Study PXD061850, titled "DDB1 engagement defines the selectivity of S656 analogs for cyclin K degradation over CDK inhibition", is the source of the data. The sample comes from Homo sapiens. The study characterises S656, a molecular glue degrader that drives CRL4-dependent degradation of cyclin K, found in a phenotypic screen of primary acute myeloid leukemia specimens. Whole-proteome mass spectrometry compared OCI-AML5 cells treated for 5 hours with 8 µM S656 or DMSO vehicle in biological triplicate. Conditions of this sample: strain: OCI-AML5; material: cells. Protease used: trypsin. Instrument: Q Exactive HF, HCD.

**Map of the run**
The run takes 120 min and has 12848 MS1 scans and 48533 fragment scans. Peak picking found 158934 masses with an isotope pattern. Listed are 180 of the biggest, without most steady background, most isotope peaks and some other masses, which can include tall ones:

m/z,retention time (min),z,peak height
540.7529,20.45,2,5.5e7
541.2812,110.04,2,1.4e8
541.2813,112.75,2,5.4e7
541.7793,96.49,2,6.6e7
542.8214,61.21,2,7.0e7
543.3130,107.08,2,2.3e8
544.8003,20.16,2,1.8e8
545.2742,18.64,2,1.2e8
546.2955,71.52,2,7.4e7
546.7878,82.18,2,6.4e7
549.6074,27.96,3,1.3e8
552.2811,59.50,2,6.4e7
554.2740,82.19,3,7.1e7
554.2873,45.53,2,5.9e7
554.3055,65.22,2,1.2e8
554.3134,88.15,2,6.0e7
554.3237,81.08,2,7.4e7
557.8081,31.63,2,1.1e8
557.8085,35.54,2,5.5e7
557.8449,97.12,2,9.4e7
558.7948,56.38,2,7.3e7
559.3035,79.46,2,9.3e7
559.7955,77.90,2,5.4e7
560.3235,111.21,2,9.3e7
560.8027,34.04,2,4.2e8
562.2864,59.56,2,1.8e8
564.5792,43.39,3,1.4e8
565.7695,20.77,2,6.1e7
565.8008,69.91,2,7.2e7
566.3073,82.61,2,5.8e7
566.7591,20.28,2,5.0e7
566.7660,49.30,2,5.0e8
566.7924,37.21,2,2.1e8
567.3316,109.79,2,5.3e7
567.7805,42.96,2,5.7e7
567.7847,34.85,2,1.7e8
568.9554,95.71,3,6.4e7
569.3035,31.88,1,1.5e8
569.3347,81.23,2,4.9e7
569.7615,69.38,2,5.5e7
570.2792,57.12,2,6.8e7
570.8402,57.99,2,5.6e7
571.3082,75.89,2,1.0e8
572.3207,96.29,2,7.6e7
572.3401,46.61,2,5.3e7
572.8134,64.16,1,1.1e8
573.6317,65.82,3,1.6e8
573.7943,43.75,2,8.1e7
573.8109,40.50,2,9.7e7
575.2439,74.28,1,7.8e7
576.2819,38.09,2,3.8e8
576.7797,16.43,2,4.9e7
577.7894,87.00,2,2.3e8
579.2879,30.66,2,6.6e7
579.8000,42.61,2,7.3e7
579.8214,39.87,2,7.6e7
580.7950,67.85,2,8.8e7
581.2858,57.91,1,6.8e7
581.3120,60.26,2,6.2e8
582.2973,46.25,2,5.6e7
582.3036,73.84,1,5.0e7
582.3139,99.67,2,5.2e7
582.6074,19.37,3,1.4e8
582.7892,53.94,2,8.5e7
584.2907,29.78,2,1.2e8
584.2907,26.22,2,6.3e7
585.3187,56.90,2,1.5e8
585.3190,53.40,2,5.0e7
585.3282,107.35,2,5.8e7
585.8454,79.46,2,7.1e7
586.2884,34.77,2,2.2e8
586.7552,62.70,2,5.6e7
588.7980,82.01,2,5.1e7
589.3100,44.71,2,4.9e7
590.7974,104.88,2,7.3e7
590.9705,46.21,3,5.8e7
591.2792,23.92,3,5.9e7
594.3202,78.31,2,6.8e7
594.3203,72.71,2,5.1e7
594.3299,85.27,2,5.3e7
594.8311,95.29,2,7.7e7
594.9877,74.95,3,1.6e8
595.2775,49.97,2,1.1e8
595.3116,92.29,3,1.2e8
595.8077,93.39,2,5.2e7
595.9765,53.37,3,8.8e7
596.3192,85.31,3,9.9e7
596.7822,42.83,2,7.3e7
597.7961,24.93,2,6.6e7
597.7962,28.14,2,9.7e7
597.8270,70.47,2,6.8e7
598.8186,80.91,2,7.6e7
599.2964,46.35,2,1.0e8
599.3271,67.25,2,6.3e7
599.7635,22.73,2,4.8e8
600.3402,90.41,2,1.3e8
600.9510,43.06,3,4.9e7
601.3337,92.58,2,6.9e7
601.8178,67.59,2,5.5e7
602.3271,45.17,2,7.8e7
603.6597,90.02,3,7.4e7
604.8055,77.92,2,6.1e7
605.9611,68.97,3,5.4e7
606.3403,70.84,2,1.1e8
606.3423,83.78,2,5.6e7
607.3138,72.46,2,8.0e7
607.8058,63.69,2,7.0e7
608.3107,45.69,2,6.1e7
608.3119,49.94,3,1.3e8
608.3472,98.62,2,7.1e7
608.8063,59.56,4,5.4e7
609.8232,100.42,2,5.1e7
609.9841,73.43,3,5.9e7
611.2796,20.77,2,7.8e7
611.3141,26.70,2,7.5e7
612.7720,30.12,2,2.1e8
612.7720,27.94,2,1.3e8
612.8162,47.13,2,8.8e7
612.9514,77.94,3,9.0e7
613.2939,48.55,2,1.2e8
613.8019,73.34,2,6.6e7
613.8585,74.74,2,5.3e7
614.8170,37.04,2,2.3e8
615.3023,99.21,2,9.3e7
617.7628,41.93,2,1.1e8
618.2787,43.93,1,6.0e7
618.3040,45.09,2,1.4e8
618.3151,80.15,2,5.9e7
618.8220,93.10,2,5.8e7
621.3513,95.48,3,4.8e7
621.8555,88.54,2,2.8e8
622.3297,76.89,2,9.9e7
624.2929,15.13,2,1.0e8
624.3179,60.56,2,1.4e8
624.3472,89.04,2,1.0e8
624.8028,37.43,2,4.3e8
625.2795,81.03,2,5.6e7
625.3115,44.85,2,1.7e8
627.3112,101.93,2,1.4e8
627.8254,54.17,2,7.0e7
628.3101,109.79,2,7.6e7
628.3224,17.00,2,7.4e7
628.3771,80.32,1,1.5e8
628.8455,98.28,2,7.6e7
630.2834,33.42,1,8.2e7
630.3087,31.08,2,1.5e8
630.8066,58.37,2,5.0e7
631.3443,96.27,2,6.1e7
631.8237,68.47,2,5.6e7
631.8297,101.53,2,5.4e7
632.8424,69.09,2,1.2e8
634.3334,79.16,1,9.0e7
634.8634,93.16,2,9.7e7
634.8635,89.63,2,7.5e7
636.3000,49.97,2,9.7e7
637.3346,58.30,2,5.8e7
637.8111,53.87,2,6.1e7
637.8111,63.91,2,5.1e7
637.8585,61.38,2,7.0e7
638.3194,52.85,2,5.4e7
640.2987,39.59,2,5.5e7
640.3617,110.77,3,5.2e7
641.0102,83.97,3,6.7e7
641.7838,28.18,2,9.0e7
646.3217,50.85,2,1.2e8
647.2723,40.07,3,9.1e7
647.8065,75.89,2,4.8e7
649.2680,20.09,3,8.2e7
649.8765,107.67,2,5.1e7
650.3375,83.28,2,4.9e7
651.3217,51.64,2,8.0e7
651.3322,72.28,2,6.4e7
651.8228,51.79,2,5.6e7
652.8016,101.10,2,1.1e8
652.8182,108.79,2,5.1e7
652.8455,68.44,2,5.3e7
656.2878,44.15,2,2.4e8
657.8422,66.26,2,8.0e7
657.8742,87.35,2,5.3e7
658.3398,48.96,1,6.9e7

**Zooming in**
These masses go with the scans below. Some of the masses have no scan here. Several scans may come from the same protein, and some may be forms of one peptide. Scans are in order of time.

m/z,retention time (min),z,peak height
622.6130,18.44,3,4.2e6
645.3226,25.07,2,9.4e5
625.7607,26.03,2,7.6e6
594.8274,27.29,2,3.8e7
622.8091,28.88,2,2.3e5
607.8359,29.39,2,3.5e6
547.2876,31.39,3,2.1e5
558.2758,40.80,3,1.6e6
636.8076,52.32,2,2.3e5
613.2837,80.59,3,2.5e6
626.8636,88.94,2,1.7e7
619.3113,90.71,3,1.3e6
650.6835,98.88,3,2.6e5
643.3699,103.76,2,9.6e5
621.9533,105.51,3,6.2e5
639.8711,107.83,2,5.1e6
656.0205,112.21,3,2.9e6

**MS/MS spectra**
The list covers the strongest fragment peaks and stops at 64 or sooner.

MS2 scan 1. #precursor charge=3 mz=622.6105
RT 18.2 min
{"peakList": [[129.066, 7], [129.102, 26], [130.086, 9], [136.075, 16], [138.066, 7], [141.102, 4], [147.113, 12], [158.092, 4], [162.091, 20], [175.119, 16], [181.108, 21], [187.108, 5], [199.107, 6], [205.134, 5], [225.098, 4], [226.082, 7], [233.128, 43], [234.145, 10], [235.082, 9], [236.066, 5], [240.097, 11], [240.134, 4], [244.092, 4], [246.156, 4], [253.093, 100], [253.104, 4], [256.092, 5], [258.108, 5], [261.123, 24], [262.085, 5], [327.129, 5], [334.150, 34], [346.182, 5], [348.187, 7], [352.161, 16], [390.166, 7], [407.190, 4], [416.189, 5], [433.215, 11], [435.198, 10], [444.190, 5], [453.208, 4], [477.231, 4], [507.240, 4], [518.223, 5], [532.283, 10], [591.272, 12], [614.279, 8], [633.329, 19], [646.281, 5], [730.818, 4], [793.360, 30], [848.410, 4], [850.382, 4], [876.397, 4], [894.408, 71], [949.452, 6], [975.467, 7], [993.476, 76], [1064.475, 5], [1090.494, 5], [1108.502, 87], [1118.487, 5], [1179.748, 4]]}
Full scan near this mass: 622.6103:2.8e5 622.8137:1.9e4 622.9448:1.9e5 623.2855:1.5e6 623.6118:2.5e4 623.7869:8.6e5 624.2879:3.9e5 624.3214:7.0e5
Rank 1: [Delta:H(2)C(2)]-YAEQQNEEEKNENSK - 75%
Protein: ATP-dependent RNA helicase DHX29 (DHX29, Q7Z478), if the peptide is right
Peak assignments:
147.113 → y(1)
234.145 → y(2)
348.187 → y(3)
477.231 → y(4)
591.272 → y(5)
848.410 → y(7)
261.123 → b(2)
390.166 → b(3)
518.223 → b(4)
646.281 → b(5)
129.102 → y(1)-H2O
130.086 → y(1)-NH3
162.091 → a(1)
233.128 → a(2)
136.075 → Y immonium

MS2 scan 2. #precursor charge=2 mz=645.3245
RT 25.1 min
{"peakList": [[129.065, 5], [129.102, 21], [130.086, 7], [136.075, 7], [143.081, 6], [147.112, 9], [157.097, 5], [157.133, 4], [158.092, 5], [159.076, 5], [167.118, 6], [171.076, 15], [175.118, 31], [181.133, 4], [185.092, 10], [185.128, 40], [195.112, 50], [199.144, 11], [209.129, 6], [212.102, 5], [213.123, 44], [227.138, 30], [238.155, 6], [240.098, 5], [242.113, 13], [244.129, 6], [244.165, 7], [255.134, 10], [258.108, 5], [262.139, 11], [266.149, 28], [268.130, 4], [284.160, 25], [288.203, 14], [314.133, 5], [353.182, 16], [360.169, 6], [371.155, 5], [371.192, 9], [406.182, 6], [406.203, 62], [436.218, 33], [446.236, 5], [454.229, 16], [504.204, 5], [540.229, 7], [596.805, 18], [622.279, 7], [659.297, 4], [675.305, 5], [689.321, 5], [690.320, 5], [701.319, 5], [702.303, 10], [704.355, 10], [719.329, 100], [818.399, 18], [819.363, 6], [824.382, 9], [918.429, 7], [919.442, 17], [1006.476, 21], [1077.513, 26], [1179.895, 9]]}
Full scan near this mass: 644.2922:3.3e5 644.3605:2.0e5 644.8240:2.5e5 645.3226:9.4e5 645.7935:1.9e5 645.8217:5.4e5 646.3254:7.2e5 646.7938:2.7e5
Rank 1: [Delta:H(2)C(2)]-VSASTVPTDGSSR - 85%
Protein: Mitochondrial antiviral-signaling protein (MAVS, Q7Z434)
Peak assignments:
175.118 → y(1)
406.203 → y(4)
622.279 → y(6)
719.329 → y(7)
360.169 → y(7)++
818.399 → y(8)
919.442 → y(9)
1006.476 → y(10)
1077.513 → y(11)
213.123 → b(2)
284.160 → b(3)
371.192 → b(4)
158.092 → y(1)-NH3
504.204 → y(5)-NH3
701.319 → y(7)-H2O
702.303 → y(7)-NH3
195.112 → b(2)-H2O
266.149 → b(3)-H2O
353.182 → b(4)-H2O
454.229 → b(5)-H2O
185.128 → a(2)
159.076 → internal-SA
314.133 → internal-PTD
371.155 → internal-PTDG

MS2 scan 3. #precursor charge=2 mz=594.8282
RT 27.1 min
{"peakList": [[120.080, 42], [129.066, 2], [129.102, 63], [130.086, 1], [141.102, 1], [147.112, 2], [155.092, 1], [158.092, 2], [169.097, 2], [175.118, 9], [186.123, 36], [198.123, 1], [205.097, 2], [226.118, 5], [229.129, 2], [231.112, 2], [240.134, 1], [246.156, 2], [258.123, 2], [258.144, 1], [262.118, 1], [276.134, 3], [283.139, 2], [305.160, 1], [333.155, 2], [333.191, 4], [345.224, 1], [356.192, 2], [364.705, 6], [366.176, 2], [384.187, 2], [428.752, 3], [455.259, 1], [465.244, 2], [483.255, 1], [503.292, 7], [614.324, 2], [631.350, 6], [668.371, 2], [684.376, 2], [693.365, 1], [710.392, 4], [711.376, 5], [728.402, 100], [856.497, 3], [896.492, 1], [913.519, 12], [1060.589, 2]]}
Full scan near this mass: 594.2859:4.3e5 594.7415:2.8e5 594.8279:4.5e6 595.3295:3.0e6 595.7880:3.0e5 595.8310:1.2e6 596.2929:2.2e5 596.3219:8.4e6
Rank 1: GAFGKPQGTVAR - 99%
Protein: Large ribosomal subunit protein uL16 (RPL10, P27635) (or a close relative)
Peak assignments:
175.118 → y(1)
246.156 → y(2)
345.224 → y(3)
503.292 → y(5)
631.350 → y(6)
728.402 → y(7)
364.705 → y(7)++
856.497 → y(8)
428.752 → y(8)++
913.519 → y(9)
1060.589 → y(10)
129.066 → b(2)
276.134 → b(3)
333.155 → b(4)
158.092 → y(1)-NH3
229.129 → y(2)-NH3
614.324 → y(6)-NH3
710.392 → y(7)-H2O
711.376 → y(7)-NH3
356.192 → y(7)-NH3++
896.492 → y(9)-NH3
258.123 → b(3)-H2O
305.160 → a(4)
186.123 → internal-GK
198.123 → internal-PQ-CO
205.097 → internal-FG
226.118 → internal-PQ
240.134 → internal-GTV-H2O
258.144 → internal-GTV
283.139 → internal-PQG
333.191 → internal-FGK
384.187 → internal-PQGT
483.255 → internal-PQGTV
120.080 → F immonium

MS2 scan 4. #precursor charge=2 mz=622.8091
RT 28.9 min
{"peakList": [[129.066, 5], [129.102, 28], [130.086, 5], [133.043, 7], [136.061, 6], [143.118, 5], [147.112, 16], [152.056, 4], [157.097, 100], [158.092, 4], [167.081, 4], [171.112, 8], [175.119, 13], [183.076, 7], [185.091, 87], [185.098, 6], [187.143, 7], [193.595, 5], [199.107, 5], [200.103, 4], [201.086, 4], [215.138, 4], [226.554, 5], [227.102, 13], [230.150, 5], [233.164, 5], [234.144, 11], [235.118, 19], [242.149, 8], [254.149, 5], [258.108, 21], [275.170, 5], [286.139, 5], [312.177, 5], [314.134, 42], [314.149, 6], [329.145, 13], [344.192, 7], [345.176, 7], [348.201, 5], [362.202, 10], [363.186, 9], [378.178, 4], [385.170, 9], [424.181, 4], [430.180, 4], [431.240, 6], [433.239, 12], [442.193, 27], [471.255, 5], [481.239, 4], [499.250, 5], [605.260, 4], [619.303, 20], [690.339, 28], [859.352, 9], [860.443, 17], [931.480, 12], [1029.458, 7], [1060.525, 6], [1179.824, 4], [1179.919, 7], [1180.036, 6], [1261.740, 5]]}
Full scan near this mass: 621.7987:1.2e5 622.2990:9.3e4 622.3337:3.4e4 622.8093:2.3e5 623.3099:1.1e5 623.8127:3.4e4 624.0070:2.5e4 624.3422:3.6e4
Rank 1: [Delta:H(2)C(2)]-SAEAGIAGEAQSK - 90%
Protein: ATP-dependent RNA helicase DHX29 (DHX29, Q7Z478)
Peak assignments:
147.112 → y(1)
234.144 → y(2)
362.202 → y(3)
433.239 → y(4)
619.303 → y(6)
690.339 → y(7)
860.443 → y(9)
931.480 → y(10)
1060.525 → y(11)
185.091 → b(2)
314.134 → b(3)
385.170 → b(4)
442.193 → b(5)
129.102 → y(1)-H2O
130.086 → y(1)-NH3
344.192 → y(3)-H2O
345.176 → y(3)-NH3
167.081 → b(2)-H2O
424.181 → b(5)-H2O
157.097 → a(2)
286.139 → a(3)
129.066 → internal-AG
143.118 → internal-GI-CO
171.112 → internal-GI
183.076 → internal-AE-H2O
200.103 → internal-AQ
201.086 → internal-AE
242.149 → internal-AGI
258.108 → internal-EAG
329.145 → internal-EAQ

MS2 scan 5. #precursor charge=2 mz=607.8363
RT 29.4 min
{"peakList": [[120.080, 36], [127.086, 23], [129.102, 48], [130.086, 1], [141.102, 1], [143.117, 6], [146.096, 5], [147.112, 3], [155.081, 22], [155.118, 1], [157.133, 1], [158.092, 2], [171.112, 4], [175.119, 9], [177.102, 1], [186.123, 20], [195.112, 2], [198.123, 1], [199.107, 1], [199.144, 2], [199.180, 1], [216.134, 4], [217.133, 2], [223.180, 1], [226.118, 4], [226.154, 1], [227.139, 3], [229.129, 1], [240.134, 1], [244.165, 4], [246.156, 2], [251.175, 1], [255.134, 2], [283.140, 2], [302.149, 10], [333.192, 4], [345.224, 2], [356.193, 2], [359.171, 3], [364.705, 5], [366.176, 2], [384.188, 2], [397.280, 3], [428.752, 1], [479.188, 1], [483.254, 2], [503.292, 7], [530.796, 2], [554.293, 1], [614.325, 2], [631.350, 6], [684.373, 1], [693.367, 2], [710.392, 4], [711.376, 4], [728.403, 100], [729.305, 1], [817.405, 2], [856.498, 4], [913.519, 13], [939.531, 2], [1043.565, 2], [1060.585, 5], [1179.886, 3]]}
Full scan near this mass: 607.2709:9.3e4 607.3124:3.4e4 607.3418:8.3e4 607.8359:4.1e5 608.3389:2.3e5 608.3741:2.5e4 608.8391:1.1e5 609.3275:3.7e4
Against scan 3, the neutral mass is about 26.02 Da heavier. Shared peaks include that scan's y(5), y(6), y(7), y(7)++, y(8), y(8)++, y(9) and y(10). Shifted by that mass: that scan's b(2) to 155.081, b(3) to 302.149, b(4) to 359.171.
Rank 1: [Delta:H(2)C(2)]-GAFGKPQGTVAR - 85%
Protein: Large ribosomal subunit protein uL16 (RPL10, P27635) (or a close relative)
Peak assignments:
175.119 → y(1)
246.156 → y(2)
345.224 → y(3)
503.292 → y(5)
631.350 → y(6)
728.403 → y(7)
364.705 → y(7)++
856.498 → y(8)
428.752 → y(8)++
913.519 → y(9)
1060.585 → y(10)
530.796 → y(10)++
155.081 → b(2)
302.149 → b(3)
359.171 → b(4)
158.092 → y(1)-NH3
229.129 → y(2)-NH3
614.325 → y(6)-NH3
710.392 → y(7)-H2O
711.376 → y(7)-NH3
356.193 → y(7)-NH3++
1043.565 → y(10)-NH3
127.086 → a(2)
143.117 → internal-VA-CO
171.112 → internal-VA
186.123 → internal-GK
198.123 → internal-PQ-CO
226.118 → internal-PQ
226.154 → internal-KP
283.140 → internal-PQG
333.192 → internal-FGK
384.188 → internal-PQGT
483.254 → internal-PQGTV
554.293 → internal-PQGTVA
120.080 → F immonium

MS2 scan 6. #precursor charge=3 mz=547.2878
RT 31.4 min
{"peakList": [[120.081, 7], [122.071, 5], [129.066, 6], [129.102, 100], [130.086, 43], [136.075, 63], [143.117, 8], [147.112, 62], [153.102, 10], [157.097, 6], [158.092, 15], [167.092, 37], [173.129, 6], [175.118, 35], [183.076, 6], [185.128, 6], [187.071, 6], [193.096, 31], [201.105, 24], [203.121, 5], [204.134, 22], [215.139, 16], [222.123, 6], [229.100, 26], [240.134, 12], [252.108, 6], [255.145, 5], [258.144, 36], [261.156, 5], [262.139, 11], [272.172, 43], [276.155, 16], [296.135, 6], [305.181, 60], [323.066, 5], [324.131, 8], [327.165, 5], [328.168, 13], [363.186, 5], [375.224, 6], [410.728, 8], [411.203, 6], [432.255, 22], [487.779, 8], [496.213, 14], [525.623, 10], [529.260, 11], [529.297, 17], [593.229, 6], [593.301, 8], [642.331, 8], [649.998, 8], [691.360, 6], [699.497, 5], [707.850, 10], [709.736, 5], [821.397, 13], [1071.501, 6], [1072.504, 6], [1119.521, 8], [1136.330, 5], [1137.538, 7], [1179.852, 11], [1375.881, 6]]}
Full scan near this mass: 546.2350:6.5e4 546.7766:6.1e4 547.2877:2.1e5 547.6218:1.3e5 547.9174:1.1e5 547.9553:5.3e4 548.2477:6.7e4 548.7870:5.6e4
Rank 1: KPMVLGH[Carbamidomethyl]EASGTVEK - 70%
Protein: Sorbitol dehydrogenase (SORD, Q00796), if the peptide is right
Peak assignments:
147.112 → y(1)
276.155 → y(2)
375.224 → y(3)
691.360 → y(7)
1071.501 → y(10)
642.331 → y(12)++
707.850 → y(13)++
410.728 → b(7)++
129.102 → y(1)-H2O
130.086 → y(1)-NH3
258.144 → y(2)-H2O
1072.504 → y(10) 13C

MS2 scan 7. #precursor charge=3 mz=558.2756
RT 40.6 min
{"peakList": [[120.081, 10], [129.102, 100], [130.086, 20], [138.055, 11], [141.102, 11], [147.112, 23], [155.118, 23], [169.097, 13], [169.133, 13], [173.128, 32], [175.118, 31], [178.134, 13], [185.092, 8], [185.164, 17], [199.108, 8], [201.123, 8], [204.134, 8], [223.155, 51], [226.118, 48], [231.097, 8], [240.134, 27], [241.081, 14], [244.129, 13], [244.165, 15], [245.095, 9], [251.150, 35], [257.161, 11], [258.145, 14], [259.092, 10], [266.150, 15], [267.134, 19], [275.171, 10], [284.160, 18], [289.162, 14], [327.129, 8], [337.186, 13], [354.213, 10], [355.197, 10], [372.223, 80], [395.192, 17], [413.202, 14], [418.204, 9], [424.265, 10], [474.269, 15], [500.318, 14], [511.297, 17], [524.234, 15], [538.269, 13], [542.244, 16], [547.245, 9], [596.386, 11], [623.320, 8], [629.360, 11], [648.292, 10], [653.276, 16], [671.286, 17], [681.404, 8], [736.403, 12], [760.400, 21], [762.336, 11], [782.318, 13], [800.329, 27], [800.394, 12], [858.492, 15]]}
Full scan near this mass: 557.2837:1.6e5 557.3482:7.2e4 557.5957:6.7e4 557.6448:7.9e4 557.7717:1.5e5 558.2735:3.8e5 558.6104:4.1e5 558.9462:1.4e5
Rank 1: [Delta:H(2)C(2)]-EKEEEELMEKPQK - 85%
Protein: Protein Red (IK, Q13123)
Peak assignments:
147.112 → y(1)
275.171 → y(2)
372.223 → y(3)
500.318 → y(4)
629.360 → y(5)
760.400 → y(6)
284.160 → b(2)
413.202 → b(3)
542.244 → b(4)
671.286 → b(5)
800.329 → b(6)
129.102 → y(1)-H2O
130.086 → y(1)-NH3
257.161 → y(2)-H2O
258.145 → y(2)-NH3
354.213 → y(3)-H2O
355.197 → y(3)-NH3
266.150 → b(2)-H2O
267.134 → b(2)-NH3
395.192 → b(3)-H2O
524.234 → b(4)-H2O
653.276 → b(5)-H2O
782.318 → b(6)-H2O

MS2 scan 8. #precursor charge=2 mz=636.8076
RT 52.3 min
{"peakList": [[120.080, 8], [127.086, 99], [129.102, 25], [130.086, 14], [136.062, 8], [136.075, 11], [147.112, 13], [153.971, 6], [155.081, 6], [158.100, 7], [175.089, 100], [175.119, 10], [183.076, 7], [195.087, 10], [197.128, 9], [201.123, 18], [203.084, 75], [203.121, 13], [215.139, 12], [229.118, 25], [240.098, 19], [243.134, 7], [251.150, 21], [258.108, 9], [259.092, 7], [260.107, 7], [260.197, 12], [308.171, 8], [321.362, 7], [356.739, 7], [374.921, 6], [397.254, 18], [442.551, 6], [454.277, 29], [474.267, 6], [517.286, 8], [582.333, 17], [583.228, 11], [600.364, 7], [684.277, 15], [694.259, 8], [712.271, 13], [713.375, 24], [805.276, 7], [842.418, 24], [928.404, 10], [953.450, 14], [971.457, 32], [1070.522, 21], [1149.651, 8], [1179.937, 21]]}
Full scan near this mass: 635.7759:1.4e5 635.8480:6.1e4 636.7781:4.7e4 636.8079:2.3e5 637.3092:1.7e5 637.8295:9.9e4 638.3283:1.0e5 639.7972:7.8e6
Rank 1: AMVEEMQGHLK - 99%
Protein: Transducin beta-like protein 2 (TBL2, Q9Y4P3)
Peak assignments:
147.112 → y(1)
260.197 → y(2)
397.254 → y(3)
454.277 → y(4)
582.333 → y(5)
713.375 → y(6)
842.418 → y(7)
971.457 → y(8)
1070.522 → y(9)
203.084 → b(2)
129.102 → y(1)-H2O
130.086 → y(1)-NH3
953.450 → y(8)-H2O
175.089 → a(2)
195.087 → internal-GH
201.123 → internal-VE-CO
229.118 → internal-VE
251.150 → internal-HL
259.092 → internal-EE
260.107 → internal-MQ
308.171 → internal-GHL

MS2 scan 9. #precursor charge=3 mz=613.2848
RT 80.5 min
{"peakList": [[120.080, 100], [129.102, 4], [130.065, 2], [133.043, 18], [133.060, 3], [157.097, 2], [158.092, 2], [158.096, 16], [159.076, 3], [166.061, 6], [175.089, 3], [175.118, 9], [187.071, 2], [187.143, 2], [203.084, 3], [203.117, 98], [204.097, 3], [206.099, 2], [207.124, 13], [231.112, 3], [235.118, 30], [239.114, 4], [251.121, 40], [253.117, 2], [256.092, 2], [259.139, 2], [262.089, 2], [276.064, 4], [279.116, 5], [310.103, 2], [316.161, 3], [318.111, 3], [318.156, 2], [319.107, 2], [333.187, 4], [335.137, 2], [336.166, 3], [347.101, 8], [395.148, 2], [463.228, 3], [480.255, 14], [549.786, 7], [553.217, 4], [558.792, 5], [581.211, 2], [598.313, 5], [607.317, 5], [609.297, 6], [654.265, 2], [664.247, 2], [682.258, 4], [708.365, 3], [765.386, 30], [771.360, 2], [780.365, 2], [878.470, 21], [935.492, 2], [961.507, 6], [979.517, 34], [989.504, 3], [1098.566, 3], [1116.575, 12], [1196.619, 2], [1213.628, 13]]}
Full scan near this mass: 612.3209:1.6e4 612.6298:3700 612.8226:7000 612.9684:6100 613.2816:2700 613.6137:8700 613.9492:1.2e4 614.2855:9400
Rank 1: FMADC[Carbamidomethyl]PHTIGVEFGTR - 99%
Protein: Ras-related protein Rab-14 (RAB14, P61106)
Peak assignments:
175.118 → y(1)
333.187 → y(3)
480.255 → y(4)
609.297 → y(5)
708.365 → y(6)
765.386 → y(7)
878.470 → y(8)
979.517 → y(9)
1116.575 → y(10)
558.792 → y(10)++
1213.628 → y(11)
607.317 → y(11)++
780.365 → y(14)++
279.116 → b(2)
158.092 → y(1)-NH3
259.139 → y(2)-NH3
316.161 → y(3)-NH3
463.228 → y(4)-NH3
961.507 → y(9)-H2O
1098.566 → y(10)-H2O
549.786 → y(10)-H2O++
598.313 → y(11)-H2O++
771.360 → y(14)-H2O++
251.121 → a(2)
129.102 → internal-GV-CO
157.097 → internal-GV
159.076 → internal-GT
175.089 → internal-MA-CO
187.071 → internal-AD
203.084 → internal-MA
207.124 → internal-PH-CO
235.118 → internal-PH
239.114 → internal-HT
276.064 → internal-DC[Carbamidomethyl]
318.111 → internal-MAD
318.156 → internal-PHT-H2O
336.166 → internal-PHT
347.101 → internal-ADC[Carbamidomethyl]
395.148 → internal-C[Carbamidomethyl]PH
120.080 → F immonium
133.043 → C(cam) immonium

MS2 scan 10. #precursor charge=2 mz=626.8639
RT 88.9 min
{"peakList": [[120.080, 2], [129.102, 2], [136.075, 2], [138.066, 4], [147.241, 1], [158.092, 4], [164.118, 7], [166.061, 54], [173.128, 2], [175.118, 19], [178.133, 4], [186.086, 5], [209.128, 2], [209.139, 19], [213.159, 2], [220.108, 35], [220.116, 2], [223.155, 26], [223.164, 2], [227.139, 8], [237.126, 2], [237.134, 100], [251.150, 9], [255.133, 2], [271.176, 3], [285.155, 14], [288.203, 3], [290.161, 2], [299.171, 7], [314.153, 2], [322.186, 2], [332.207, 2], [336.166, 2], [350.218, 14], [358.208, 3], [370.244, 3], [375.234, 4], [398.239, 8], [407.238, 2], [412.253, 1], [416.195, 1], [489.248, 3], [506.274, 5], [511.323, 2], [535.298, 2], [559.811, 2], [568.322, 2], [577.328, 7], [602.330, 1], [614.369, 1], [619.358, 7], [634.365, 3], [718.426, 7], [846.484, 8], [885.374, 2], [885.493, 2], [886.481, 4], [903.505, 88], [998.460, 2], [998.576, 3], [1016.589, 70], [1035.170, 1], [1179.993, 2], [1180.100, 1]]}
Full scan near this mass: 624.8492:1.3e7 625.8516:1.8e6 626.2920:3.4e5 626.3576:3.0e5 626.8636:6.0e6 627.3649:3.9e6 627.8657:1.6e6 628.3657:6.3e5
Rank 1: VHIGQVIMSIR - 99%
Protein: Large ribosomal subunit protein uL16 (RPL10, P27635) (or a close relative)
Peak assignments:
175.118 → y(1)
288.203 → y(2)
375.234 → y(3)
506.274 → y(4)
619.358 → y(5)
718.426 → y(6)
846.484 → y(7)
903.505 → y(8)
1016.589 → y(9)
577.328 → y(10)++
237.134 → b(2)
350.218 → b(3)
407.238 → b(4)
535.298 → b(5)
634.365 → b(6)
158.092 → y(1)-NH3
271.176 → y(2)-NH3
358.208 → y(3)-NH3
489.248 → y(4)-NH3
602.330 → y(5)-NH3
885.493 → y(8)-H2O
886.481 → y(8)-NH3
998.576 → y(9)-H2O
568.322 → y(10)-H2O++
332.207 → b(3)-H2O
209.139 → a(2)
186.086 → internal-GQ
213.159 → internal-VI
223.155 → internal-HI-CO
251.150 → internal-HI
285.155 → internal-GQV
299.171 → internal-IGQ
398.239 → internal-IGQV

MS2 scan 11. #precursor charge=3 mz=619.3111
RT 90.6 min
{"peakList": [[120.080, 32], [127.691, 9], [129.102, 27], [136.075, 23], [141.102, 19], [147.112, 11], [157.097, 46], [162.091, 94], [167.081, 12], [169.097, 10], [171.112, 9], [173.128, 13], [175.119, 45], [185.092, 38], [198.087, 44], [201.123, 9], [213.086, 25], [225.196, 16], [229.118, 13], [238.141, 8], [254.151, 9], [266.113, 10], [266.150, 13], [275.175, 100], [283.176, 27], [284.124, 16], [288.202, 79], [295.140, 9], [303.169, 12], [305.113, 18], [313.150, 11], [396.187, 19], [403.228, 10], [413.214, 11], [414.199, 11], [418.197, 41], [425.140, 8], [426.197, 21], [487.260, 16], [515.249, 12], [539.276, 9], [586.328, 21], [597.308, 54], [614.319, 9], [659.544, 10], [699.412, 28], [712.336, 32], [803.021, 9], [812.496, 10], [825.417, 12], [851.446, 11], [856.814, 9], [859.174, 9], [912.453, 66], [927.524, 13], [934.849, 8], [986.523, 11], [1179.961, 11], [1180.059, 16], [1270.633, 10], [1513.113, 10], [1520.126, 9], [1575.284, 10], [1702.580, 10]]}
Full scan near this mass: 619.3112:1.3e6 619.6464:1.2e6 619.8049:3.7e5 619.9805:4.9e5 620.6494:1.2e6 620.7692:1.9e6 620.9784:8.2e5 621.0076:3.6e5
Rank 1: [Delta:H(2)C(2)]-LYDPASGTISLDGHDIR - 90%
Protein: ATP-binding cassette sub-family B member 10, mitochondrial (ABCB10, Q9NRK6)
Peak assignments:
175.119 → y(1)
288.202 → y(2)
403.228 → y(3)
597.308 → y(5)
712.336 → y(6)
825.417 → y(7)
413.214 → y(7)++
912.453 → y(8)
1270.633 → y(12)
303.169 → b(2)
418.197 → b(3)
515.249 → b(4)
275.175 → a(2)
284.124 → internal-DPA
313.150 → internal-PASG
414.199 → internal-PASGT
425.140 → internal-DGHD
136.075 → Y immonium

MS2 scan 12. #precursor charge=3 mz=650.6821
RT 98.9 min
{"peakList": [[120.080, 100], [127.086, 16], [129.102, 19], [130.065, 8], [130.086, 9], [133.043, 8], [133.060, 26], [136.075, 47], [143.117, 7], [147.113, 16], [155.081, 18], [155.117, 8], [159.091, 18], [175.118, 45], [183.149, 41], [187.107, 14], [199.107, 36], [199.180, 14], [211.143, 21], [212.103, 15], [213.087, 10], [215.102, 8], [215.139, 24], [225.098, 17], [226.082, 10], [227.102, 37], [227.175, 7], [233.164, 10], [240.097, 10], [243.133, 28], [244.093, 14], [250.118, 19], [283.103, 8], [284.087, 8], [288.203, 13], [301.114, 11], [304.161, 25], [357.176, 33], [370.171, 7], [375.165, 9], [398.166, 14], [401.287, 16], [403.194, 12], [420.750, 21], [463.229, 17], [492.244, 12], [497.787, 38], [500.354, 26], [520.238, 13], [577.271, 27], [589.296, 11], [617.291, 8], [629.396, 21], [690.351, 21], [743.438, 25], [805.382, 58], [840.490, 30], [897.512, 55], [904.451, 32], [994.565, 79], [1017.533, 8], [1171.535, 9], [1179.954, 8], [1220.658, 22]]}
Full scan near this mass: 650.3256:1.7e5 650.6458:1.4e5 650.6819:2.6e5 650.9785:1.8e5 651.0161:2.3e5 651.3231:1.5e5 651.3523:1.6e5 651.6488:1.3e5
Rank 1: LENYPIPEPGPNEVLLR - 99%
Protein: Sorbitol dehydrogenase (SORD, Q00796)
Peak assignments:
175.118 → y(1)
288.203 → y(2)
401.287 → y(3)
500.354 → y(4)
629.396 → y(5)
743.438 → y(6)
840.490 → y(7)
420.750 → y(7)++
897.512 → y(8)
994.565 → y(9)
497.787 → y(9)++
1220.658 → y(11)
243.133 → b(2)
357.176 → b(3)
520.238 → b(4)
617.291 → b(5)
215.139 → a(2)
492.244 → a(4)
589.296 → a(5)
375.165 → internal-NYP
398.166 → internal-GPNE
136.075 → Y immonium

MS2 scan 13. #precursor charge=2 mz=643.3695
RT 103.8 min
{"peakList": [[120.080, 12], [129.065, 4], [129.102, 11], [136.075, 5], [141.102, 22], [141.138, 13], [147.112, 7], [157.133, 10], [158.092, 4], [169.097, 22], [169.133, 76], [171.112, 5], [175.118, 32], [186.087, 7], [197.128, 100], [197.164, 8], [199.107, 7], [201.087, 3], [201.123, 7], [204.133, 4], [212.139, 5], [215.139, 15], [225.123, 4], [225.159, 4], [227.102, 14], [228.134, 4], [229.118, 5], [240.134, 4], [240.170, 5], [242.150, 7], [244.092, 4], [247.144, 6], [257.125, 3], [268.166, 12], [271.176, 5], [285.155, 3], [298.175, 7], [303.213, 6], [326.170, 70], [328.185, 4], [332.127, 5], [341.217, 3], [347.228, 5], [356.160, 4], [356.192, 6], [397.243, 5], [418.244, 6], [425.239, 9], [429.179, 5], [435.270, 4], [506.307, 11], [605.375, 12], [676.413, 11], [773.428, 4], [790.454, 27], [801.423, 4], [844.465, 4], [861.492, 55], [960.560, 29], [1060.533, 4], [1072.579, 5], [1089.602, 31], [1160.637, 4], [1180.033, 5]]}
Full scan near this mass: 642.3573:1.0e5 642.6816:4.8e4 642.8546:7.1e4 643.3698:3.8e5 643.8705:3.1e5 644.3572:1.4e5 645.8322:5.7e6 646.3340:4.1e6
Rank 1: [Delta:H(2)C(2)]-VAEVANAVAFIR - 85%
Protein: ATP-binding cassette sub-family B member 10, mitochondrial (ABCB10, Q9NRK6)
Peak assignments:
175.118 → y(1)
435.270 → y(3)
506.307 → y(4)
605.375 → y(5)
676.413 → y(6)
790.454 → y(7)
861.492 → y(8)
960.560 → y(9)
1089.602 → y(10)
1160.637 → y(11)
197.128 → b(2)
326.170 → b(3)
425.239 → b(4)
158.092 → y(1)-NH3
271.176 → y(2)-NH3
418.244 → y(3)-NH3
773.428 → y(7)-NH3
844.465 → y(8)-NH3
1072.579 → y(10)-NH3
169.133 → a(2)
298.175 → a(3)
397.243 → a(4)
171.112 → internal-VA
186.087 → internal-AN
201.087 → internal-AE
201.123 → internal-EV-CO
229.118 → internal-EV
242.150 → internal-AVA
257.125 → internal-ANA
285.155 → internal-VAN
356.192 → internal-VANA
120.080 → F immonium

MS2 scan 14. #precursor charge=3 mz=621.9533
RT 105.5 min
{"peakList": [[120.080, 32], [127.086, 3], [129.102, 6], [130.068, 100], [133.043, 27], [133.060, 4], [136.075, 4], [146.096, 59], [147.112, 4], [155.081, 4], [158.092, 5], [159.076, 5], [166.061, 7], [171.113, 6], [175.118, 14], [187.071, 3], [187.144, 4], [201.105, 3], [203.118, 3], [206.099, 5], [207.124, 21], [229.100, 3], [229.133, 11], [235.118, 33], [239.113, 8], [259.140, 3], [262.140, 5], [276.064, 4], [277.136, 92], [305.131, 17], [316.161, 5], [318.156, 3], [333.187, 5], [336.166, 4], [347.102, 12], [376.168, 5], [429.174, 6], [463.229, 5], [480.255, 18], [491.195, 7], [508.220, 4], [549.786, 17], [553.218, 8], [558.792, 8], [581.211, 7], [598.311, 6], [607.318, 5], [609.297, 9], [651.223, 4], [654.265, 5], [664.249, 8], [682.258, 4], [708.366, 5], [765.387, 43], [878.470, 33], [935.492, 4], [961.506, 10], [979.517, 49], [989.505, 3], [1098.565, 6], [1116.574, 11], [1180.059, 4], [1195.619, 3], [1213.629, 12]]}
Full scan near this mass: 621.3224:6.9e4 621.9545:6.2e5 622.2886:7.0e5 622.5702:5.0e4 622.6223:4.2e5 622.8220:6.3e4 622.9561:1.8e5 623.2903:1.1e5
Relative to scan 9, this peptide measures about 26.01 Da heavier. Recurring here: that scan's y(6), y(7), y(8), y(9), y(10), y(10)++, y(11) and y(11)++.
Rank 1: [Delta:H(2)C(2)]-FMADC[Carbamidomethyl]PHTIGVEFGTR - 90%
Protein: Ras-related protein Rab-14 (RAB14, P61106)
Peak assignments:
175.118 → y(1)
333.187 → y(3)
480.255 → y(4)
609.297 → y(5)
708.366 → y(6)
765.387 → y(7)
878.470 → y(8)
979.517 → y(9)
1116.574 → y(10)
558.792 → y(10)++
1213.629 → y(11)
607.318 → y(11)++
305.131 → b(2)
376.168 → b(3)
491.195 → b(4)
651.223 → b(5)
158.092 → y(1)-NH3
259.140 → y(2)-NH3
316.161 → y(3)-NH3
463.229 → y(4)-NH3
961.506 → y(9)-H2O
1098.565 → y(10)-H2O
549.786 → y(10)-H2O++
1195.619 → y(11)-H2O
598.311 → y(11)-H2O++
146.096 → a(1)
277.136 → a(2)
159.076 → internal-GT
171.113 → internal-IG
187.071 → internal-AD
207.124 → internal-PH-CO
235.118 → internal-PH
239.113 → internal-HT
276.064 → internal-DC[Carbamidomethyl]
318.156 → internal-PHT-H2O
336.166 → internal-PHT
347.102 → internal-ADC[Carbamidomethyl]
120.080 → F immonium
133.043 → C(cam) immonium

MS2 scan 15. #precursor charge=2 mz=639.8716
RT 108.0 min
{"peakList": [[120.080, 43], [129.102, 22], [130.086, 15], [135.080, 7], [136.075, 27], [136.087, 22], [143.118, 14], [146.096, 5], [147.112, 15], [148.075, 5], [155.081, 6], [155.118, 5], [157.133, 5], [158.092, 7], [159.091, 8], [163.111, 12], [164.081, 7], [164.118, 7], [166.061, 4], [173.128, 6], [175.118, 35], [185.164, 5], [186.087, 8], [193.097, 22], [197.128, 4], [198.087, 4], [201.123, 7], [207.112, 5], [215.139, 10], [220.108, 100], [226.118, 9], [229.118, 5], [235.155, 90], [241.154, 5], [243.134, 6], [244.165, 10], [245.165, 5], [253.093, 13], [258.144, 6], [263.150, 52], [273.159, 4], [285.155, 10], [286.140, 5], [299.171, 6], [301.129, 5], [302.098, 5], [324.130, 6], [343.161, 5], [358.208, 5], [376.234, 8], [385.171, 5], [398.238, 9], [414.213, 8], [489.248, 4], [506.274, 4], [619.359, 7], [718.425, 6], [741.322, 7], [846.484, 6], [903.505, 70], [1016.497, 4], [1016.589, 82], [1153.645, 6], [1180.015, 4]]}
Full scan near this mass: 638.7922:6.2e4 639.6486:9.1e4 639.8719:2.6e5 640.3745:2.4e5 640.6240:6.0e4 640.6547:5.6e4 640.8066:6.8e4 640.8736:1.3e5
Against scan 10, this peptide measures about 26.02 Da heavier. Recurring here: scan 10's y(1), y(4), y(5), y(6), y(7), y(8) and y(9). Shifted by that mass: that scan's b(2) to 263.150, b(3) to 376.234.
Rank 1: [Delta:H(2)C(2)]-VHIGQVIMSIR - 90%
Protein: Large ribosomal subunit protein uL16 (RPL10, P27635) (or a close relative)
Peak assignments:
175.118 → y(1)
506.274 → y(4)
619.359 → y(5)
718.425 → y(6)
846.484 → y(7)
903.505 → y(8)
1016.589 → y(9)
1153.645 → y(10)
263.150 → b(2)
376.234 → b(3)
158.092 → y(1)-NH3
358.208 → y(3)-NH3
489.248 → y(4)-NH3
235.155 → a(2)
173.128 → internal-SI-CO
186.087 → internal-GQ
201.123 → internal-SI
285.155 → internal-GQV
299.171 → internal-IGQ
398.238 → internal-IGQV

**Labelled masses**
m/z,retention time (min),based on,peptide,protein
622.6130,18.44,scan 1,[Delta:H(2)C(2)]-YAEQQNEEEKNENSK (uncertain),"DHX29, if the peptide is right"
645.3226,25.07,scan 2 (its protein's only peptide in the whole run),[Delta:H(2)C(2)]-VSASTVPTDGSSR,MAVS (rests on one peptide)
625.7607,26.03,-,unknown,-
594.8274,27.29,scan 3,GAFGKPQGTVAR,RPL10 (or a close relative)
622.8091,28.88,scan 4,[Delta:H(2)C(2)]-SAEAGIAGEAQSK,DHX29
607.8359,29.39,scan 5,[Delta:H(2)C(2)]-GAFGKPQGTVAR,RPL10 (or a close relative)
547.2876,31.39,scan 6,KPMVLGH[Carbamidomethyl]EASGTVEK (uncertain),"SORD, if the peptide is right"
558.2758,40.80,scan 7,[Delta:H(2)C(2)]-EKEEEELMEKPQK,IK
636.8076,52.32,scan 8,AMVEEMQGHLK,TBL2
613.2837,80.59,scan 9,FMADC[Carbamidomethyl]PHTIGVEFGTR,RAB14
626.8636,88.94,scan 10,VHIGQVIMSIR,RPL10 (or a close relative)
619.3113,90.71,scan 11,[Delta:H(2)C(2)]-LYDPASGTISLDGHDIR,ABCB10
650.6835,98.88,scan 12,LENYPIPEPGPNEVLLR,SORD
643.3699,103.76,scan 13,[Delta:H(2)C(2)]-VAEVANAVAFIR,ABCB10
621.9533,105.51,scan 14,[Delta:H(2)C(2)]-FMADC[Carbamidomethyl]PHTIGVEFGTR,RAB14
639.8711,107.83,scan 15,[Delta:H(2)C(2)]-VHIGQVIMSIR,RPL10 (or a close relative)
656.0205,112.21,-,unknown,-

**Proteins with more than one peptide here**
- Scans 3, 5, 10 and 15: 2 peptides of Large ribosomal subunit protein uL16 (RPL10, P27635). These scans cover residues 117-139 of its 214 residues. Each could also come from a close relative.
- Scans 11 and 13: 2 peptides of ATP-binding cassette sub-family B member 10, mitochondrial (ABCB10, Q9NRK6). These scans cover residues 543-559 and 606-617 of its 738 residues.